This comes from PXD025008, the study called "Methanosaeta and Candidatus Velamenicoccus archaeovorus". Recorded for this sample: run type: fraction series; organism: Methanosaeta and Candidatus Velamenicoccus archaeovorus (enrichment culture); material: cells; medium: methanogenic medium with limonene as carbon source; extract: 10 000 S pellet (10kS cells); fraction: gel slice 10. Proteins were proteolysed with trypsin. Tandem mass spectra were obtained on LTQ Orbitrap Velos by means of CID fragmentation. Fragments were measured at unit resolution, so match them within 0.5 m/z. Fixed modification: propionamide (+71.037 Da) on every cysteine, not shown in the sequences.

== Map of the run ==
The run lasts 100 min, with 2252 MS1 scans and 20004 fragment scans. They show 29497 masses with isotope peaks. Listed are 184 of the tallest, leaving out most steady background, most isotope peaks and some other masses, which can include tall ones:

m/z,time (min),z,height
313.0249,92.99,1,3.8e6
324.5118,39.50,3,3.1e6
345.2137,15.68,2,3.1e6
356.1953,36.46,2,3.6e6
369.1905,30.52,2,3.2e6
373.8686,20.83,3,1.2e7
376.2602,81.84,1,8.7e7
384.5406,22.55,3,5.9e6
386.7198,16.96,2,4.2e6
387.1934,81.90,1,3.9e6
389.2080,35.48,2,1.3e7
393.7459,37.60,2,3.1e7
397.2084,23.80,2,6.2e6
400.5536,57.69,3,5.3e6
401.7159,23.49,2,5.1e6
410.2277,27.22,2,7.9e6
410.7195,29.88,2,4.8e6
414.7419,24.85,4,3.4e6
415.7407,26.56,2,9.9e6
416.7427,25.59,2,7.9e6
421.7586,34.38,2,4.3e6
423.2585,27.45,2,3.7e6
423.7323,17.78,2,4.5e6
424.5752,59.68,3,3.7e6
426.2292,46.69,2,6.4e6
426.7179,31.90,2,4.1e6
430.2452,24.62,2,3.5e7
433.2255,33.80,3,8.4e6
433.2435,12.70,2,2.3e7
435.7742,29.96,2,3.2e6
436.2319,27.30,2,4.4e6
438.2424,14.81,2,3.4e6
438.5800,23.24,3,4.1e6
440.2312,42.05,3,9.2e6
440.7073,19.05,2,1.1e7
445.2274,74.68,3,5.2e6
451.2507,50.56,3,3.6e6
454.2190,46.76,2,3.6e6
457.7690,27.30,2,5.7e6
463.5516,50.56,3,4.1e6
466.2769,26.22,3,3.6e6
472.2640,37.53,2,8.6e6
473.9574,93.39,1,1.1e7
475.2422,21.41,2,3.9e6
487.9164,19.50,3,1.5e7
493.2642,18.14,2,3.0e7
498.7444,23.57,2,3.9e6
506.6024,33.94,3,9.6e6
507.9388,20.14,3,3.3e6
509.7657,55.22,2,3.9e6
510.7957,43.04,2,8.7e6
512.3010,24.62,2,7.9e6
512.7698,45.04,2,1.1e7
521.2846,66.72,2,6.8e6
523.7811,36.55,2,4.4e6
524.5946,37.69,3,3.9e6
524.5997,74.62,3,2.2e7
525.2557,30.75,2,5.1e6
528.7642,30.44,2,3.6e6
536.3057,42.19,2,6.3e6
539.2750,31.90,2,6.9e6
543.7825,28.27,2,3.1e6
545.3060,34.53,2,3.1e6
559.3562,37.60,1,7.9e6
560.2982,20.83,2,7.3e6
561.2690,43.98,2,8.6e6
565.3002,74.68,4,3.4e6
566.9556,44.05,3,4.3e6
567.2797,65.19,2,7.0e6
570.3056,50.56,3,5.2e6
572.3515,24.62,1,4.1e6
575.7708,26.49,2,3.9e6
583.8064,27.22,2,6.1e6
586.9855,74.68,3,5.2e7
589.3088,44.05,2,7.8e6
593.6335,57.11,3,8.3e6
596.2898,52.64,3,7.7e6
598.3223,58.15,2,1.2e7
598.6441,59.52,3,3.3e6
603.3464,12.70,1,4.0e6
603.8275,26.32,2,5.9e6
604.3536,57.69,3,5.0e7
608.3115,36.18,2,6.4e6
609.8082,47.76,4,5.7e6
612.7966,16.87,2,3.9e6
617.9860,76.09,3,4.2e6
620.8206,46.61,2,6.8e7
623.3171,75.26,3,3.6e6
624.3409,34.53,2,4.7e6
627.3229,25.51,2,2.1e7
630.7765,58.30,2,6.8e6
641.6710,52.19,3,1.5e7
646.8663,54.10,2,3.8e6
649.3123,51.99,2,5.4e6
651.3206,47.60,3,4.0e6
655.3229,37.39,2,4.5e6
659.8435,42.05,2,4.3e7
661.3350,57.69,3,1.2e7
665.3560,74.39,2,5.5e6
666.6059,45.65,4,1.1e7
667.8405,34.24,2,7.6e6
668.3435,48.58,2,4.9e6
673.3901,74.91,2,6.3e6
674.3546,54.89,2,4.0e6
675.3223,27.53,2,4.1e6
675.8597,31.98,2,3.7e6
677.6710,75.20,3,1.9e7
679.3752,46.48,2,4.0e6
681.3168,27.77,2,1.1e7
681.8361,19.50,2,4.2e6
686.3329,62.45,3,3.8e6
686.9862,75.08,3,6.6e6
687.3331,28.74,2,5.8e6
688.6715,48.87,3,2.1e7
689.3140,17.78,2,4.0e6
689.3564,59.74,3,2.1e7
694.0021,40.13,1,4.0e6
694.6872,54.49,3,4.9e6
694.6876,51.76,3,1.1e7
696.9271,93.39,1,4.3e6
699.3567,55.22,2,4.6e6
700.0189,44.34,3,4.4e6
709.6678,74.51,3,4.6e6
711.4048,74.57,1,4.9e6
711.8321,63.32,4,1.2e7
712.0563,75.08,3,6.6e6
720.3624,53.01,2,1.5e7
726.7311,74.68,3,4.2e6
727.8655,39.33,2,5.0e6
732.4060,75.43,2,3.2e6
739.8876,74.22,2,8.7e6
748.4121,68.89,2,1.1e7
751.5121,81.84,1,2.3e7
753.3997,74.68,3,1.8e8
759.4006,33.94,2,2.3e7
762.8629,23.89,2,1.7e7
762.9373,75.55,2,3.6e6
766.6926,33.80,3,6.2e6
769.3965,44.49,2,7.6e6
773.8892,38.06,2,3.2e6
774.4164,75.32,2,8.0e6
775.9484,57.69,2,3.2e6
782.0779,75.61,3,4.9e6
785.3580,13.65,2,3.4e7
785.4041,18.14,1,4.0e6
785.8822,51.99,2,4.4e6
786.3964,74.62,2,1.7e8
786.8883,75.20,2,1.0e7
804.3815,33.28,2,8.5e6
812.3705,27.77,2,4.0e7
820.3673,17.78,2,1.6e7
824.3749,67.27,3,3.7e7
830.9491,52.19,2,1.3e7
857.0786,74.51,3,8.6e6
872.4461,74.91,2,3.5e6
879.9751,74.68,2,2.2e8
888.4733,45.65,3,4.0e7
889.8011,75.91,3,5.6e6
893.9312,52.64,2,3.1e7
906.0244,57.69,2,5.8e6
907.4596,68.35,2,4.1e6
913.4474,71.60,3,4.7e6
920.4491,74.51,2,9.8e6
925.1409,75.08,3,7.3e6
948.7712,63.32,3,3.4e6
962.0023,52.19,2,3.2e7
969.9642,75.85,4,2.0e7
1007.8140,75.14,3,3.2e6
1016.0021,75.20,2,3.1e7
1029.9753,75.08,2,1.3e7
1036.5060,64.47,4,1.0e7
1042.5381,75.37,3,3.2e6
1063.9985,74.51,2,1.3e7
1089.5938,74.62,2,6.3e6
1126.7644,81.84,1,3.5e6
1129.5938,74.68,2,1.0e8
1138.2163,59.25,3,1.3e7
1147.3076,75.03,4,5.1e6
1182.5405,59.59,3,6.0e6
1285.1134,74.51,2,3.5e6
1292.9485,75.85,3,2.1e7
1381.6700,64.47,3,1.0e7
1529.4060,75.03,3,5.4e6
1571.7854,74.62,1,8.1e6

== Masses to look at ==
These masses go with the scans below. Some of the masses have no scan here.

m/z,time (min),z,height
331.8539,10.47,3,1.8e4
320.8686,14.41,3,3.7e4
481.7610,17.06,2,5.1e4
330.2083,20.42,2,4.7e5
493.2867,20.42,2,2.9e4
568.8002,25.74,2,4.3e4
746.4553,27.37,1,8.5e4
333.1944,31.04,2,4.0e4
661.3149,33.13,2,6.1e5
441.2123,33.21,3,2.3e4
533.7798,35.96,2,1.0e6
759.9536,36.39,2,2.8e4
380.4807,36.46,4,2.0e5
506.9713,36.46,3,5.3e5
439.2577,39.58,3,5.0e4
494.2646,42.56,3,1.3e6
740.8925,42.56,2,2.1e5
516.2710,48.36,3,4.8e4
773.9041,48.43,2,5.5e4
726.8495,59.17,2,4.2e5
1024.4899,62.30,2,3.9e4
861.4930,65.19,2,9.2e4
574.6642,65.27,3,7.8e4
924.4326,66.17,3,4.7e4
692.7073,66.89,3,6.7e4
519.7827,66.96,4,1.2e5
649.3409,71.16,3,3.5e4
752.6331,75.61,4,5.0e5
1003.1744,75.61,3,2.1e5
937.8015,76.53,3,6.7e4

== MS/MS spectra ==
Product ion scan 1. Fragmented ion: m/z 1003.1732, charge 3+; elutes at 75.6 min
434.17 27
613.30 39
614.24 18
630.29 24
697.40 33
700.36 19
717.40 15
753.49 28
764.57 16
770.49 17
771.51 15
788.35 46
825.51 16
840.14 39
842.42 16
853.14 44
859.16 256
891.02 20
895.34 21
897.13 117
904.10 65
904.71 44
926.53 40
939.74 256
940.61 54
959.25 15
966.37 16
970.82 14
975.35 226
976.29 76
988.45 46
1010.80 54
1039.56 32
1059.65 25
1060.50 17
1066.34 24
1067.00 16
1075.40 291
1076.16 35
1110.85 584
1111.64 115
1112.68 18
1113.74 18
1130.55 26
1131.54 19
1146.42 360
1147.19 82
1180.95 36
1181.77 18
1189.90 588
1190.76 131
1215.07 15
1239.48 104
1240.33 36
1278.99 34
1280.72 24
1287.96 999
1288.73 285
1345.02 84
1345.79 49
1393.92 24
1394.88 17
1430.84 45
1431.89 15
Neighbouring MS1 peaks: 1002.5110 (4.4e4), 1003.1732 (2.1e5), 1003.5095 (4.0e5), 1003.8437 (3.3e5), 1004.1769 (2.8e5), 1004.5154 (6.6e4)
Identified fragments: 434.17 b4; 613.30 b6-NH3; 614.24 b6-NH3 isotope; 630.29 b6; 697.40 y6; 788.35 b8; 840.14 y15 2+; 859.16 y25 3+ or b9; 897.13 y26 3+; 904.10 y16 2+; 926.53 y8; 939.74 y17 2+; 975.35 y18 2+; 988.45 b10; 1010.80 y19 2+; 1039.56 y9; 1059.65 b11; 1060.50 b11 isotope; 1075.40 y20 2+; 1110.85 y21 2+; 1130.55 b12; 1131.54 b12 isotope; 1146.42 y22 2+; 1189.90 y23 2+; 1239.48 y24 2+; 1280.72 y11; 1287.96 y25 2+; 1345.02 y26 2+; 1393.92 y12; 1394.88 y12 isotope
ID: DGFNPVSAAEAAAQADVIQILTQDHVQAK (very strong)

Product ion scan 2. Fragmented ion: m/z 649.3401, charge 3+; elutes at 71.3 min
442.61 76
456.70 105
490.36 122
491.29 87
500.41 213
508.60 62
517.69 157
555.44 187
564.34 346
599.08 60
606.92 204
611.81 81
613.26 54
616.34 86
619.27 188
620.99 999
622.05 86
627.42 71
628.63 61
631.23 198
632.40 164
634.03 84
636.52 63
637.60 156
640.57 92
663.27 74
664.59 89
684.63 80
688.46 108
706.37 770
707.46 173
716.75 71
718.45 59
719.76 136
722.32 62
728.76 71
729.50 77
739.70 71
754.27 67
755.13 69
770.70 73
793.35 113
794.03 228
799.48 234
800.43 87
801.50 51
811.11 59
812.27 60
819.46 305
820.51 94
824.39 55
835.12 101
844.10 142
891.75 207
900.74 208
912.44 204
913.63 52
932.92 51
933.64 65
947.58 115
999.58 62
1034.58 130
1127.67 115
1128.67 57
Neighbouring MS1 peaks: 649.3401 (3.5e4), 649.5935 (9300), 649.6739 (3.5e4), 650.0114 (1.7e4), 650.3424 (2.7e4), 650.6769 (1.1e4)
Identified fragments: 456.70 b8 2+; 490.36 y4; 500.41 b9 2+; 517.69 y9 2+; 555.44 b10-H2O 2+; 564.34 b10 2+; 619.27 y5; 620.99 b11 2+; 627.42 b5; 664.59 b12 2+; 706.37 y6; 707.46 y6 isotope; 793.35 b14 2+; 799.48 b7; 800.43 b7 isotope; 819.46 y7; 820.51 y7 isotope; 835.12 b15-H2O 2+; 844.10 b15 2+; 900.74 b16 2+; 912.44 b8; 913.63 b8 isotope; 947.58 y8; 999.58 b9; 1034.58 y9; 1127.67 b10; 1128.67 b10 isotope
ID: REDILGDISQISEETLK (very strong)

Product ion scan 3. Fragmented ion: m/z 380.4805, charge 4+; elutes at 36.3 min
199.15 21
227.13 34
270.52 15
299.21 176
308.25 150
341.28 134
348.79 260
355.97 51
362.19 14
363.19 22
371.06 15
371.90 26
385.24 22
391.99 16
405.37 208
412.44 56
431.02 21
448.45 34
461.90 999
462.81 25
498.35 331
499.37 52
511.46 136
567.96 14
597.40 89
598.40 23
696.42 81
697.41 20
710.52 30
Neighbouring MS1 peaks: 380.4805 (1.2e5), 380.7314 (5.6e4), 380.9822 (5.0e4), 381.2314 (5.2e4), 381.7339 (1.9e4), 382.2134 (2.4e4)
Identified fragments: 299.21 b5 2+; 308.25 y8 3+; 341.28 y9 3+; 348.79 y6 2+; 355.97 b6 2+; 385.24 b3; 405.37 y7 2+; 412.44 b7 2+; 461.90 y8 2+; 498.35 b4; 499.37 b4 isotope; 511.46 y9 2+; 597.40 b5; 598.40 b5 isotope; 696.42 y6; 697.41 y6 isotope; 710.52 b6
ID: RVEIVILPSHVEK (strong)

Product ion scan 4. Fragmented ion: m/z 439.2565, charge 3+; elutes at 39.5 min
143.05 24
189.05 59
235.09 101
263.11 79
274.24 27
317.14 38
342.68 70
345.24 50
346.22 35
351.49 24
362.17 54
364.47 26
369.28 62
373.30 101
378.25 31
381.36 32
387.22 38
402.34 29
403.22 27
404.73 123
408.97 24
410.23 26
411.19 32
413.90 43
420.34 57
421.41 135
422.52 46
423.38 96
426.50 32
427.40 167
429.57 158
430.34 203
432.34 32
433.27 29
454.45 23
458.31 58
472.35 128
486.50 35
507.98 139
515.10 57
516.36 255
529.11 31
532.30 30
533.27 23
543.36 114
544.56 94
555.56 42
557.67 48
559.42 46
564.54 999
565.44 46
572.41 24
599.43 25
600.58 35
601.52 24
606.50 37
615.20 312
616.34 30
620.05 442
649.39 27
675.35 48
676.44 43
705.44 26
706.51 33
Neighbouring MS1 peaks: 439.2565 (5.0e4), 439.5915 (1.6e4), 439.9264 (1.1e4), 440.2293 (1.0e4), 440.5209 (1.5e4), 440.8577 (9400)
Identified fragments: 189.05 b2; 373.30 y3; 387.22 b7 2+; 429.57 y8 2+; 458.31 b4; 472.35 y4; 507.98 y9 2+; 543.36 y5; 564.54 y10 2+; 615.20 y11 2+
ID: STIREDAAVILK (very strong)

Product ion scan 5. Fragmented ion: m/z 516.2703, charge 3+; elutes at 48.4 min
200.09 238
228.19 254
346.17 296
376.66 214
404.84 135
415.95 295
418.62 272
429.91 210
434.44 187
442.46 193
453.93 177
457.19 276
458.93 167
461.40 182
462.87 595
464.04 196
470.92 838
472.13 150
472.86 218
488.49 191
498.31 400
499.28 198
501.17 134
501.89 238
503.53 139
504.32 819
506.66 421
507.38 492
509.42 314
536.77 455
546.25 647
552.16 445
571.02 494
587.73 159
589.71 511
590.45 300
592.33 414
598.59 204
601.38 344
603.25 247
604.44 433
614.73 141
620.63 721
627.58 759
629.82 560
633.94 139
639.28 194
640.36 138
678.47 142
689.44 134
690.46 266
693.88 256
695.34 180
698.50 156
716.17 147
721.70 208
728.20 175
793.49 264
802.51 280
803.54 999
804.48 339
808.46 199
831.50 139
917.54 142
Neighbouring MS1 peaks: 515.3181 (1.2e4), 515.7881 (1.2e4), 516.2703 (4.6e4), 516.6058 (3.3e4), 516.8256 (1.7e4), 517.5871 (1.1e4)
Identified fragments: 346.17 y3; 457.19 b5; 458.93 y9 2+; 472.86 b9 2+; 501.17 b10 2+; 546.25 y5; 552.16 b11 2+; 592.33 b12-H2O 2+; 601.38 b12 2+; 603.25 y6; 629.82 b13 2+; 639.28 y12 2+; 831.50 b8
ID: AAQSVCSILGTVGNR (strong)

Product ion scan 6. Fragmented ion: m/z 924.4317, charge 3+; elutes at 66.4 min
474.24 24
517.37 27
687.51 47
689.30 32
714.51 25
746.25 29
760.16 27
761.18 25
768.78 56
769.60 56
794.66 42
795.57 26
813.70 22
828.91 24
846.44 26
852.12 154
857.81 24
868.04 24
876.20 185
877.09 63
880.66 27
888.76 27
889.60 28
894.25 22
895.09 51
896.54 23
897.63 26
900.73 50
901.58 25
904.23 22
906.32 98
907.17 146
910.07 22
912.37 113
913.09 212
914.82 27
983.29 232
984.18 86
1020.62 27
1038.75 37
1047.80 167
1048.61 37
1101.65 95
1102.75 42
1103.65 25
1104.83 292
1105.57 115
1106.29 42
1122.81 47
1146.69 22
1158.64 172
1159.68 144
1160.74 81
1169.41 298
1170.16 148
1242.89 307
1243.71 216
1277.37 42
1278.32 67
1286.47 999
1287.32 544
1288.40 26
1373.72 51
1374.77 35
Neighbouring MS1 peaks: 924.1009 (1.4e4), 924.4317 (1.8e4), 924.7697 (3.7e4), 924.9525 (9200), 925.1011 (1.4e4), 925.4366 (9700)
Identified fragments: no assignments
ID: unidentified

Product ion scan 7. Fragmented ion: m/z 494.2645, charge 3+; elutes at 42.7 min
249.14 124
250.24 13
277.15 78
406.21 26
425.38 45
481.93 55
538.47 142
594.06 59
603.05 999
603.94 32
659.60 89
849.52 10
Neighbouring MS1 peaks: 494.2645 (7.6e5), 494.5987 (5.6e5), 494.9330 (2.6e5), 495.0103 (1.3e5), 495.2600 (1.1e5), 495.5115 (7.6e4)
Identified fragments: 249.14 a2; 277.15 b2; 425.38 y7 2+; 481.93 y8 2+; 538.47 y9 2+; 594.06 y10-H2O 2+; 603.05 y10 2+; 659.60 y11 2+; 849.52 y7
ID: YLEIIPGRDYNK (strong)

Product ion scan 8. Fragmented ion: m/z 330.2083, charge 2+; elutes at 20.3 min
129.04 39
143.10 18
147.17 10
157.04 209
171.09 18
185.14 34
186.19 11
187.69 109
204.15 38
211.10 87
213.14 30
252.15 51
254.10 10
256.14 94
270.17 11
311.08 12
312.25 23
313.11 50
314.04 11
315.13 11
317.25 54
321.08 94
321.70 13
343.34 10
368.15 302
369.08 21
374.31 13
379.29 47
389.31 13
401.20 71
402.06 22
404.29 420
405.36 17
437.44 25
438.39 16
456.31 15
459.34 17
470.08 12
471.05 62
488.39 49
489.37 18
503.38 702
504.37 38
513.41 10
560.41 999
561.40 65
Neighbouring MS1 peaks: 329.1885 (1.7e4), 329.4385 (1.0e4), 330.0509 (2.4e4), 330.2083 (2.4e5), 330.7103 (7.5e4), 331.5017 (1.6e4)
Identified fragments: 157.04 b2; 204.15 y2; 252.15 y5 2+; 256.14 b3; 317.25 y3; 321.08 prec-H2O 2+; 404.29 y4; 405.36 y4 isotope; 503.38 y5; 504.37 y5 isotope; 560.41 y6; 561.40 y6 isotope
ID: VGVSLGK (very strong)

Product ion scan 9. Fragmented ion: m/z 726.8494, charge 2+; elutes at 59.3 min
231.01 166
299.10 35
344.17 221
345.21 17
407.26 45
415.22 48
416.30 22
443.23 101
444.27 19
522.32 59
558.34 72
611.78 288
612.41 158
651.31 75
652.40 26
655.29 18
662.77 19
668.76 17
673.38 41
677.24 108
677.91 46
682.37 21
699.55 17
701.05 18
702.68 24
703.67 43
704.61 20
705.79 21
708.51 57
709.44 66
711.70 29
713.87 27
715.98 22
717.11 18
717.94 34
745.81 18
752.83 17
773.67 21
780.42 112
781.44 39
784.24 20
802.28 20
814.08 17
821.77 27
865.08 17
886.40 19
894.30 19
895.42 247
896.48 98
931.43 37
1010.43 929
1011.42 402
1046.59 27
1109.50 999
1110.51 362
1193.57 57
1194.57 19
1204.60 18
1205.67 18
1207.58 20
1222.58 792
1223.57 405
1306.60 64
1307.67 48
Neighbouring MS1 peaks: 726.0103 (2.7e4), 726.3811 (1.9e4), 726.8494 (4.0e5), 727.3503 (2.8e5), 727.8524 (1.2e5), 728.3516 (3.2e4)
Identified fragments: 231.01 b2; 344.17 b3; 407.26 y3; 415.22 a4; 443.23 b4; 444.27 b4 isotope; 522.32 y4; 558.34 b5; 611.78 y10 2+; 651.31 y5; 652.40 y5 isotope; 655.29 b6-H2O; 673.38 b6; 677.24 y11 2+; 717.94 prec-H2O 2+; 780.42 y6; 781.44 y6 isotope; 802.28 b7; 895.42 y7; 896.48 y7 isotope; 931.43 b8; 1010.43 y8; 1011.42 y8 isotope; 1046.59 b9; 1109.50 y9; 1110.51 y9 isotope; 1193.57 b10; 1194.57 b10 isotope; 1204.60 y10-H2O; 1222.58 y10; 1223.57 y10 isotope; 1306.60 b11; 1307.67 b11 isotope
ID: VMIVDDEEDFLK (very strong)

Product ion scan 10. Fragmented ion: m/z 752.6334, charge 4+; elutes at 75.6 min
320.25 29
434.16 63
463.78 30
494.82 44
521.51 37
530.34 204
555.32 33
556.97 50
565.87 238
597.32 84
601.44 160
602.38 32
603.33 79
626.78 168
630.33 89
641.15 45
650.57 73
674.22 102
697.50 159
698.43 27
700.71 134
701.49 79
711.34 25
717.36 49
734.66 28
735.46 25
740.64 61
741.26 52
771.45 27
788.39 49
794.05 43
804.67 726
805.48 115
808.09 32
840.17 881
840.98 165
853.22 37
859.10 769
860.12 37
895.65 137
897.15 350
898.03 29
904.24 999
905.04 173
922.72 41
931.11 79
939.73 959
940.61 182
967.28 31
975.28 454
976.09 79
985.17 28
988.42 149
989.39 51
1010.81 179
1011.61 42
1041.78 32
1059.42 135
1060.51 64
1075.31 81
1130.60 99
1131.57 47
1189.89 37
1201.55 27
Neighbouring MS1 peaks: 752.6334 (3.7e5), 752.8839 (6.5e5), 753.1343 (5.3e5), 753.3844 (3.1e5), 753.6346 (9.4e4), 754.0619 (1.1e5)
Same neutral mass as scan 1, at another charge and at about the same time. Recurring here: scan 1's y15 2+, y16 2+, y17 2+, y18 2+, y19 2+, y20 2+, y23 2+ and y26 3+.
Identified fragments: 320.25 b3; 434.16 b4; 463.78 y8 2+; 530.34 b11 2+; 565.87 b12 2+; 601.44 b13 2+; 626.78 y17 3+; 630.33 b6; 674.22 y19 3+; 697.50 y6 or y12 2+; 700.71 b15 2+; 717.36 b7; 788.39 b8; 804.67 y14 2+; 808.09 b17 2+; 840.17 y15 2+; 859.10 y25 3+; 897.15 y26 3+; 904.24 y16 2+; 939.73 y17 2+; 975.28 y18 2+; 985.17 b20 2+; 988.42 b10; 989.39 b10 isotope; 1010.81 y19 2+; 1041.78 b21 2+; 1059.42 b11; 1060.51 b11 isotope; 1075.31 y20 2+; 1130.60 b12; 1131.57 b12 isotope; 1189.89 y23 2+; 1201.55 b13
ID: DGFNPVSAAEAAAQADVIQILTQDHVQAK (very strong)

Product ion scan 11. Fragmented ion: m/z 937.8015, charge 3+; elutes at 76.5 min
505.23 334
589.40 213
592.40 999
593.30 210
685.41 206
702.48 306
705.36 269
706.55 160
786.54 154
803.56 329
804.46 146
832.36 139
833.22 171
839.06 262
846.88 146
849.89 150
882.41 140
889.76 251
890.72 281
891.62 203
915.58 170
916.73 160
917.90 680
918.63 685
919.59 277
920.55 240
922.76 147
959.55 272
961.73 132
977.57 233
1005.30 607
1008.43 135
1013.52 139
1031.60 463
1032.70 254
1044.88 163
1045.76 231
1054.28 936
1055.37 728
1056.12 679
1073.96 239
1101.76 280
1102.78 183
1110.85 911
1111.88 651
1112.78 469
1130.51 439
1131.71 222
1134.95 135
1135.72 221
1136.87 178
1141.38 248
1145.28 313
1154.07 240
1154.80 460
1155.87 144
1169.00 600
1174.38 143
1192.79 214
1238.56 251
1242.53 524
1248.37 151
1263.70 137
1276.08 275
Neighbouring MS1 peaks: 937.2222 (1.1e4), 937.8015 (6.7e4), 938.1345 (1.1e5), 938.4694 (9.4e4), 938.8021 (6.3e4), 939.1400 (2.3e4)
Identified fragments: 505.23 y4; 589.40 b5; 592.40 y5; 593.30 y5 isotope; 685.41 b6-NH3; 702.48 b6; 705.36 y6; 706.55 y6 isotope; 786.54 b7-NH3; 803.56 b7; 804.46 b7 isotope; 839.06 y16 2+; 889.76 y17 2+; 917.90 y18 2+; 959.55 b9-H2O; 961.73 y19 2+; 977.57 b9; 1005.30 y20 2+; 1013.52 y9-H2O; 1031.60 y9; 1032.70 y9 isotope; 1054.28 b21 2+; 1101.76 b22-H2O 2+; 1110.85 b22 2+; 1130.51 y10; 1131.71 y10 isotope; 1135.72 b11; 1136.87 b11 isotope; 1145.28 b23-H2O 2+; 1154.07 b23 2+; 1169.00 y23 2+; 1192.79 b12; 1242.53 y24 2+; 1263.70 b13; 1276.08 b25 2+
ID: NDVFILTSSGTGAMESAVVNLLSWGDK (very strong)

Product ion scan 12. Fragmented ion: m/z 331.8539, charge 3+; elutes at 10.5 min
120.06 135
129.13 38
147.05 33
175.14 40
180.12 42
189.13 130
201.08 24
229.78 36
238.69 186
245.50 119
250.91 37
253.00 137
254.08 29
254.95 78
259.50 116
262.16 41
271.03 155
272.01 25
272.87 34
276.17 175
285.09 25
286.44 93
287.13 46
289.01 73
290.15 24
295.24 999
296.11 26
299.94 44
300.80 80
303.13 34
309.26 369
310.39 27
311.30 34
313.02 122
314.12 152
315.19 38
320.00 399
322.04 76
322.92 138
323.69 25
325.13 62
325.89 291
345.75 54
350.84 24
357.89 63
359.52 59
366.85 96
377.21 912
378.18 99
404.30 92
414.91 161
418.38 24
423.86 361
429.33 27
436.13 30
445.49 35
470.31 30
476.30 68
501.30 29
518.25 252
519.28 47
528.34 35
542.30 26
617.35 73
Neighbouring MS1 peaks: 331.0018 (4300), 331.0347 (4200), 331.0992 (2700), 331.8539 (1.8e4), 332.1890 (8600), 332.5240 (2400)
Identified fragments: 120.06 F immonium; 175.14 y1; 189.13 y3 2+; 238.69 y4 2+; 259.50 b5 2+; 262.16 b2; 276.17 y2; 309.26 b6 2+; 325.89 prec-H2O 3+; 366.85 y7 2+; 377.21 y3; 378.18 y3 isotope; 414.91 y8-H2O 2+; 423.86 y8 2+; 476.30 y4; 518.25 b5; 519.28 b5 isotope; 617.35 b6
ID: FNKGAVTTR (very strong)

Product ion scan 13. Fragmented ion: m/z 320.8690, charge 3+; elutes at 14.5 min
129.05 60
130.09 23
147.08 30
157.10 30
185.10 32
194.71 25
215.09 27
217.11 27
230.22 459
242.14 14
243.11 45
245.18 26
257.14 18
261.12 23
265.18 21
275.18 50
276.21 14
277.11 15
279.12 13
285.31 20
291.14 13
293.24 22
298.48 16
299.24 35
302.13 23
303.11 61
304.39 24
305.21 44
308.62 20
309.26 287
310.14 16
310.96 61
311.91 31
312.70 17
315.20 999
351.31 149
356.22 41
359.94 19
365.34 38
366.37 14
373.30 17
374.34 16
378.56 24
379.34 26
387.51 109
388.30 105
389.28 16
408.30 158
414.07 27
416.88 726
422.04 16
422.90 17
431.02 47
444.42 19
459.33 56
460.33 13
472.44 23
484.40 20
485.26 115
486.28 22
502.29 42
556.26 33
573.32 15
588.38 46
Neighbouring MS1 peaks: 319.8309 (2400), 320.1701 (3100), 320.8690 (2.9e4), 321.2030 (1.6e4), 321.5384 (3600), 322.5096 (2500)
Identified fragments: 147.08 y1; 230.22 y4 2+; 275.18 y2; 315.20 prec-H2O 3+; 351.31 y6 2+; 356.22 b3-NH3; 388.30 y3; 389.28 y3 isotope; 416.88 y7 2+; 459.33 y4; 460.33 y4 isotope; 485.26 b4-NH3; 486.28 b4-NH3 isotope; 502.29 b4; 588.38 y5
ID: KMLEALKK (very strong)

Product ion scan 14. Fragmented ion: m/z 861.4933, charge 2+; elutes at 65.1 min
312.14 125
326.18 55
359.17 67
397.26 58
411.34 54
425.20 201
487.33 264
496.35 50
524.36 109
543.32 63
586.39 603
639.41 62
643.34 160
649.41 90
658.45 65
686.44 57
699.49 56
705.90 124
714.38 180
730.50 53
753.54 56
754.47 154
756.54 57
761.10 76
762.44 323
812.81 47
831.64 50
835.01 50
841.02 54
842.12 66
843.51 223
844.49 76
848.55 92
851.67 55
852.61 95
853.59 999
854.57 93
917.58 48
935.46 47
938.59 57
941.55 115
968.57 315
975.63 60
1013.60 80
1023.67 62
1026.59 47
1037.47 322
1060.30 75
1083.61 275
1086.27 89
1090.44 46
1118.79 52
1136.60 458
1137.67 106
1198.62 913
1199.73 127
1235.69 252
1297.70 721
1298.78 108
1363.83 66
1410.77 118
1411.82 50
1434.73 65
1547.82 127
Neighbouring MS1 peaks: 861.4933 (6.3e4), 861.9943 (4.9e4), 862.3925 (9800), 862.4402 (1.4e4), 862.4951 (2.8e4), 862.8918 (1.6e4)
Identified fragments: 312.14 b3; 359.17 y3; 397.26 a4; 425.20 b4; 487.33 y4; 496.35 a5; 524.36 b5; 586.39 y5; 639.41 b6; 649.41 y12 2+; 699.49 y6; 705.90 y13 2+; 753.54 y14-H2O 2+; 754.47 b7; 756.54 y7; 762.44 y14 2+; 852.61 prec-H2O 2+; 853.59 y8; 854.57 y8 isotope; 938.59 a9; 968.57 y9; 1023.67 b10; 1083.61 y10; 1136.60 b11; 1137.67 b11 isotope; 1198.62 y11; 1199.73 y11 isotope; 1235.69 b12; 1297.70 y12; 1298.78 y12 isotope; 1363.83 b13; 1410.77 y13; 1411.82 y13 isotope; 1434.73 b14; 1547.82 b15
ID: VVLIVDDDPGIVQALR (very strong)

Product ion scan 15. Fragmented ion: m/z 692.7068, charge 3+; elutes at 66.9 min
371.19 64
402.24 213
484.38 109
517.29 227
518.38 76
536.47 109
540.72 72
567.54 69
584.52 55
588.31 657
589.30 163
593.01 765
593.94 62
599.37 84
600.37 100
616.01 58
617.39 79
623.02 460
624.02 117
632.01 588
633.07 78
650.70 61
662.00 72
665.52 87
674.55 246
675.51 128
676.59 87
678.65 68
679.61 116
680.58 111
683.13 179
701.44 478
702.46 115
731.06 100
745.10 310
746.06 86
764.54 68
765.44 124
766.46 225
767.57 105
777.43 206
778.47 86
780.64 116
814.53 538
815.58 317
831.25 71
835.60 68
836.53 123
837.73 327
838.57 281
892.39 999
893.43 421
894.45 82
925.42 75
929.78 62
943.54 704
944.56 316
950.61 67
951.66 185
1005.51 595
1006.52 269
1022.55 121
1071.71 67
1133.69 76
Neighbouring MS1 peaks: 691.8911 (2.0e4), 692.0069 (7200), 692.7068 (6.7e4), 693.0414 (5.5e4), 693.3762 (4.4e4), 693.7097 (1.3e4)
Identified fragments: 402.24 y3; 517.29 y4; 518.38 y4 isotope; 536.47 y9 2+; 567.54 b10 2+; 588.31 y5; 589.30 y5 isotope; 593.01 y10 2+; 623.02 b11-H2O 2+; 632.01 b11 2+; 679.61 b12-H2O 2+; 701.44 y6; 702.46 y6 isotope; 745.10 b13 2+; 777.43 b7; 778.47 b7 isotope; 780.64 b14 2+; 814.53 y7; 815.58 y7 isotope; 837.73 b15 2+; 892.39 b8; 893.43 b8 isotope; 943.54 y8; 944.56 y8 isotope; 951.66 b17 2+; 1005.51 b9; 1006.52 b9 isotope; 1071.71 y9; 1133.69 b10
ID: FRETSGVDLKELIADLNR (very strong)

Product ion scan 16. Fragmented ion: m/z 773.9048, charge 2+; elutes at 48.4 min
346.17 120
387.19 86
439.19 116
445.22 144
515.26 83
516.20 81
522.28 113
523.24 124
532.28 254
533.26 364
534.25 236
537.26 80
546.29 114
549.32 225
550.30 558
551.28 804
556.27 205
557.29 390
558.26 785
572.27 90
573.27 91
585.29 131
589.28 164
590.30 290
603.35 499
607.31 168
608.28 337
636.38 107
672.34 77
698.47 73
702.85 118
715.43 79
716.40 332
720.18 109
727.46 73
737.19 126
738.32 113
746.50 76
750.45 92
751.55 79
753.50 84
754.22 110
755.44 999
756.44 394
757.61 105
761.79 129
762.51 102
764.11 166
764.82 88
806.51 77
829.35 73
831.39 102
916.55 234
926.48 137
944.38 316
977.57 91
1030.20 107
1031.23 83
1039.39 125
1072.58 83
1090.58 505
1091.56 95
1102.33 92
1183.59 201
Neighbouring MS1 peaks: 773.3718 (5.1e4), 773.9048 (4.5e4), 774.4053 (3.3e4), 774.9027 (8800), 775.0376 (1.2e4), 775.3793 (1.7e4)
Same neutral mass as scan 5, in a different charge state and at about the same time. Shared peaks include that scan's b8, y3, y5 and y6.
Identified fragments: 346.17 y3; 439.19 b5-H2O; 445.22 y4; 546.29 y5; 585.29 y6-H2O; 603.35 y6; 698.47 y7-H2O; 702.85 y13 2+; 716.40 y7; 764.82 prec-H2O 2+; 829.35 y8; 831.39 b8; 916.55 y9; 926.48 b9-H2O; 944.38 b9; 1072.58 y10-H2O; 1090.58 y10; 1091.56 y10 isotope; 1183.59 b12-H2O
ID: AAQSVCSILGTVGNR (very strong)

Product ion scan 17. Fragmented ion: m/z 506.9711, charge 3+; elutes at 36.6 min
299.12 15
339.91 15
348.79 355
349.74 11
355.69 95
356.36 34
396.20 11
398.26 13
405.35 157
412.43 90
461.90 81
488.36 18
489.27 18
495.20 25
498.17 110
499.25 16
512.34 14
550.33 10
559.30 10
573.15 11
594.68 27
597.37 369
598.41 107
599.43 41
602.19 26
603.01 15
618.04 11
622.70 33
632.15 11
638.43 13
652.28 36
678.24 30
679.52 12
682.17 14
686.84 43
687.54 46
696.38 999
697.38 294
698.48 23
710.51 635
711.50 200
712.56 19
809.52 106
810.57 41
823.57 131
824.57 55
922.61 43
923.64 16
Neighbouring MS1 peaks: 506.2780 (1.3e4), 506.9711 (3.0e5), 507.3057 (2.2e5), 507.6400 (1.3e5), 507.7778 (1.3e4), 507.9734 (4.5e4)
Same neutral mass as scan 3, in a different charge state and at about the same time. Recurring here: that scan's b5, b6, b6 2+, b7 2+, y6, y6 2+, y7 2+ and y8 2+.
Identified fragments: 348.79 y6 2+; 355.69 b6 2+; 405.35 y7 2+; 412.43 b7 2+; 461.90 y8 2+; 597.37 b5; 598.41 b5 isotope; 622.70 b11 2+; 686.84 b12 2+; 696.38 y6; 697.38 y6 isotope; 710.51 b6; 711.50 b6 isotope; 809.52 y7; 810.57 y7 isotope; 823.57 b7; 824.57 b7 isotope; 922.61 y8; 923.64 y8 isotope
ID: RVEIVILPSHVEK (very strong)

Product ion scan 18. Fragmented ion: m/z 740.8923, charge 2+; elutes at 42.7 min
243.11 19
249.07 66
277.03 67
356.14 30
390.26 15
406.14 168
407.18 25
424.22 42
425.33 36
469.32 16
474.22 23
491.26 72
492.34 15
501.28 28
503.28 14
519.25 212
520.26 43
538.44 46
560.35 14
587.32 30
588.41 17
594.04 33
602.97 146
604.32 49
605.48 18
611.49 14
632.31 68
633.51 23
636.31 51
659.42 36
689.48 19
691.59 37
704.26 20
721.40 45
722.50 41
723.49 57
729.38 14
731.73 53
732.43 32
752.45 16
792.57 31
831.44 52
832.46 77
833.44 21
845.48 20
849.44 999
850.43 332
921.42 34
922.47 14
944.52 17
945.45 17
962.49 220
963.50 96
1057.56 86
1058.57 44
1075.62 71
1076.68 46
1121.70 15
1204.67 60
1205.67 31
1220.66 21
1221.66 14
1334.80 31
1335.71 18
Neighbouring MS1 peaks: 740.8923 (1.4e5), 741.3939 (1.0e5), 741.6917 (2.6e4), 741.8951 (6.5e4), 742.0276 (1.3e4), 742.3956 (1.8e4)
The same neutral mass as scan 7, at another charge and at about the same time. Recurring here: that scan's b2, y7, y9 2+ and y10 2+.
Identified fragments: 249.07 a2; 277.03 b2; 406.14 b3; 424.22 y3; 491.26 a4; 501.28 b4-H2O; 519.25 b4; 520.26 b4 isotope; 538.44 y9 2+; 602.97 y10 2+; 604.32 a5; 632.31 b5; 729.38 b6; 831.44 y7-H2O; 832.46 y7-NH3; 833.44 y7-NH3 isotope; 849.44 y7; 850.43 y7 isotope; 944.52 y8-H2O; 962.49 y8; 963.50 y8 isotope; 1057.56 b9; 1075.62 y9; 1076.68 y9 isotope; 1204.67 y10; 1205.67 y10 isotope; 1220.66 b10; 1221.66 b10 isotope; 1334.80 b11; 1335.71 b11 isotope
ID: YLEIIPGRDYNK (very strong)

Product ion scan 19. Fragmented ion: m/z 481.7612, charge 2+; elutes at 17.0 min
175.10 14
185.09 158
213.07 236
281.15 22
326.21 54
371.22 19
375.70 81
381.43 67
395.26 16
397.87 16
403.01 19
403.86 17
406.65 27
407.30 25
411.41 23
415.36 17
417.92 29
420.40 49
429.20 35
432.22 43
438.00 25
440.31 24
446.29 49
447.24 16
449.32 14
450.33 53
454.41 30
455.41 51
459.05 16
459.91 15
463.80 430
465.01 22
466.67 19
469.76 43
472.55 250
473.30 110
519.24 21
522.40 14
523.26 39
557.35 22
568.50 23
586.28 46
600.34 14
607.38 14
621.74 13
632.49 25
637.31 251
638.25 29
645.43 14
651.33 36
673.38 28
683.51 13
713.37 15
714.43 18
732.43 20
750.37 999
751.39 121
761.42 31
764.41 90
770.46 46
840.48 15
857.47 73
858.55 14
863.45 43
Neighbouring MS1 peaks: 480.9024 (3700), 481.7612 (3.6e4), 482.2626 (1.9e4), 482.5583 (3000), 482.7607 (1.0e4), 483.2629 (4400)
Identified fragments: 185.09 a2; 213.07 b2; 326.21 b3; 375.70 y7 2+; 432.22 y8 2+; 440.31 b4; 472.55 prec-H2O 2+; 523.26 y5; 568.50 b5; 637.31 y6; 638.25 y6 isotope; 750.37 y7; 751.39 y7 isotope; 770.46 b7; 857.47 b8; 858.55 b8 isotope; 863.45 y8
ID: VLLNKDSSS (very strong)

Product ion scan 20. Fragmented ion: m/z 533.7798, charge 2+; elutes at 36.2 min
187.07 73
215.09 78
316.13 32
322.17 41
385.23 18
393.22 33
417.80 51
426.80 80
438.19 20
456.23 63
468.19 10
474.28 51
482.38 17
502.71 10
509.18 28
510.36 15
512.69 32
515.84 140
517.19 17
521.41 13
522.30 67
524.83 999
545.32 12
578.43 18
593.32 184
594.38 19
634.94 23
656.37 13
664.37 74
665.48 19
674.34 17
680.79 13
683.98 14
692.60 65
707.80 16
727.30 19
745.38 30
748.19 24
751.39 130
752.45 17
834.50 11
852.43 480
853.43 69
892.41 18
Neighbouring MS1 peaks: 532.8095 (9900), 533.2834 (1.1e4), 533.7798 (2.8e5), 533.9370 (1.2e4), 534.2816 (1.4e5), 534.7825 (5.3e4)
Identified fragments: 187.07 a2; 215.09 b2; 316.13 b3; 322.17 y2; 393.22 y3; 417.80 y8-H2O 2+; 426.80 y8 2+; 456.23 b5-H2O; 474.28 b5; 522.30 y4; 524.83 prec-H2O 2+; 545.32 b6; 593.32 y5; 594.38 y5 isotope; 664.37 y6; 665.48 y6 isotope; 674.34 b7; 745.38 b8; 751.39 y7; 752.45 y7 isotope; 852.43 y8; 853.43 y8 isotope; 892.41 b9
ID: TLTSAAEAFR (very strong)

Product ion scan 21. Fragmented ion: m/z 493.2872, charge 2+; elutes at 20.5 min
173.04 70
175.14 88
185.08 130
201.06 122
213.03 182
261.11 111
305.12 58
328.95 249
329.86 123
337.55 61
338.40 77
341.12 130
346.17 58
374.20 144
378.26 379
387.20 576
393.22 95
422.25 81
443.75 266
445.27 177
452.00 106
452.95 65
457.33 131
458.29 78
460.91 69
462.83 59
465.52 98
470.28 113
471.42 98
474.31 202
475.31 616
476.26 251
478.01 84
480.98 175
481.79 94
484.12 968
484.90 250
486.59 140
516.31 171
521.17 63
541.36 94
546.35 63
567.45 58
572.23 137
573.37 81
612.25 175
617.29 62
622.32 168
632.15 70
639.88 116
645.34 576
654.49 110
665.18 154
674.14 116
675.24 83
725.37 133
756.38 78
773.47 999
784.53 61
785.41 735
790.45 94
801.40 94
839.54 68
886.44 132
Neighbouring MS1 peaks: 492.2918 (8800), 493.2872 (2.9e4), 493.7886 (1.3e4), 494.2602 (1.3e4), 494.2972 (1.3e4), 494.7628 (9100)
Identified fragments: 185.08 a2; 213.03 b2; 261.11 y2; 341.12 b3; 374.20 y3; 378.26 y7-H2O 2+; 387.20 y7 2+; 443.75 y8 2+; 445.27 y4; 470.28 b4; 484.12 prec-H2O 2+; 516.31 y5; 541.36 b5; 612.25 b6; 645.34 y6; 725.37 b7; 756.38 y7-NH3; 773.47 y7; 839.54 b8; 886.44 y8
ID: VLQEAAINK (very strong)

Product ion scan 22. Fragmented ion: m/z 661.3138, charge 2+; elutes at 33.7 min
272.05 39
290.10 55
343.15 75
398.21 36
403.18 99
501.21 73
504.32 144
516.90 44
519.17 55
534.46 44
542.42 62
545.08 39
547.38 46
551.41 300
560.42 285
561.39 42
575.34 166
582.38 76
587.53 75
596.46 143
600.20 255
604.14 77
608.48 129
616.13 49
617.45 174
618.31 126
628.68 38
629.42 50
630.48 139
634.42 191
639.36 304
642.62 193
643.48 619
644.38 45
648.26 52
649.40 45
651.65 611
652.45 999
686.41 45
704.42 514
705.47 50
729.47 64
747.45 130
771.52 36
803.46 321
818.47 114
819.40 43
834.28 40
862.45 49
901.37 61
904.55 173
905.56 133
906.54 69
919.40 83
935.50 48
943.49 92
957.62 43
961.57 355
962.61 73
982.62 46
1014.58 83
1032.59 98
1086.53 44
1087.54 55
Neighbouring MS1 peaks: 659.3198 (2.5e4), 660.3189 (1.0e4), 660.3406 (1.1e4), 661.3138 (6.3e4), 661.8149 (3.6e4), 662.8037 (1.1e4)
Identified fragments: 343.15 b4-H2O; 403.18 y3; 501.21 b6-H2O; 504.32 y4; 519.17 b6; 551.41 y11-H2O 2+; 560.42 y11 2+; 575.34 y5; 652.45 prec-H2O 2+; 686.41 y6-H2O; 704.42 y6; 705.47 y6 isotope; 729.47 b8-H2O; 747.45 b8; 803.46 y7; 818.47 b9; 819.40 b9 isotope; 901.37 b10-H2O; 904.55 y8; 919.40 b10; 943.49 y9-H2O; 961.57 y9; 962.61 y9 isotope; 1014.58 y10-H2O or b11-H2O; 1032.59 y10 or b11
ID: DSSAGTVEATIDR (very strong)

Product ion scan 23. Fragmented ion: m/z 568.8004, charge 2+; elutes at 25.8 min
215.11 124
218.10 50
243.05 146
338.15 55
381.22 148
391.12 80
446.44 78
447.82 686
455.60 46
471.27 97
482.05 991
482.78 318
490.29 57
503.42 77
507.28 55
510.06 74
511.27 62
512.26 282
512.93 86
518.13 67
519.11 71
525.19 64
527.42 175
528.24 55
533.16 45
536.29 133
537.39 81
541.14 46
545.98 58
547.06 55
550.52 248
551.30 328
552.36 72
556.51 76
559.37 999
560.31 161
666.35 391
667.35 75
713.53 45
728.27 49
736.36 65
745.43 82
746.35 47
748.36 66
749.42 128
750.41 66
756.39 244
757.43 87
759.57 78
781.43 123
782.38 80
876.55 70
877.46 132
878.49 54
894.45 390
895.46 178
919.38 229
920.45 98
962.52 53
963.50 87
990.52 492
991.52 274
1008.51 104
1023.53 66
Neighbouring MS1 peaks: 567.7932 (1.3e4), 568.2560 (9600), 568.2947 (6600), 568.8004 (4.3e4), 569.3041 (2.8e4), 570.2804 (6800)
Identified fragments: no assignments
ID: none found

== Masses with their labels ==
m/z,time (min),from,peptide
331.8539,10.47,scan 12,FNKGAVTTR
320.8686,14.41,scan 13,KMLEALKK
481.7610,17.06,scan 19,VLLNKDSSS
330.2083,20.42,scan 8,VGVSLGK
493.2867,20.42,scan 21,VLQEAAINK
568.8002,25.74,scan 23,no label
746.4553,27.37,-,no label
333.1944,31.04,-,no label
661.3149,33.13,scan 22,DSSAGTVEATIDR
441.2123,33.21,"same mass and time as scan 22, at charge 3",DSSAGTVEATIDR
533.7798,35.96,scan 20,TLTSAAEAFR
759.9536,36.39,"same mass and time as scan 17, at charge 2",RVEIVILPSHVEK
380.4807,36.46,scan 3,RVEIVILPSHVEK
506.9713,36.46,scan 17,RVEIVILPSHVEK
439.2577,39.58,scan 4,STIREDAAVILK
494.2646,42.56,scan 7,YLEIIPGRDYNK
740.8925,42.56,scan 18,YLEIIPGRDYNK
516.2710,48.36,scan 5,AAQSVCSILGTVGNR
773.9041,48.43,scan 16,AAQSVCSILGTVGNR
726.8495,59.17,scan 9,VMIVDDEEDFLK
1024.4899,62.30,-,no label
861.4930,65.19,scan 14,VVLIVDDDPGIVQALR
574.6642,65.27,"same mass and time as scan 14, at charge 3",VVLIVDDDPGIVQALR
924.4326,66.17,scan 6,no label
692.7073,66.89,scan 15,FRETSGVDLKELIADLNR
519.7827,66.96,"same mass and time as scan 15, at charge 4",FRETSGVDLKELIADLNR
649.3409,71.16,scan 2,REDILGDISQISEETLK
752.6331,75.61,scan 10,DGFNPVSAAEAAAQADVIQILTQDHVQAK
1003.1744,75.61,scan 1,DGFNPVSAAEAAAQADVIQILTQDHVQAK
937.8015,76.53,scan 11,NDVFILTSSGTGAMESAVVNLLSWGDK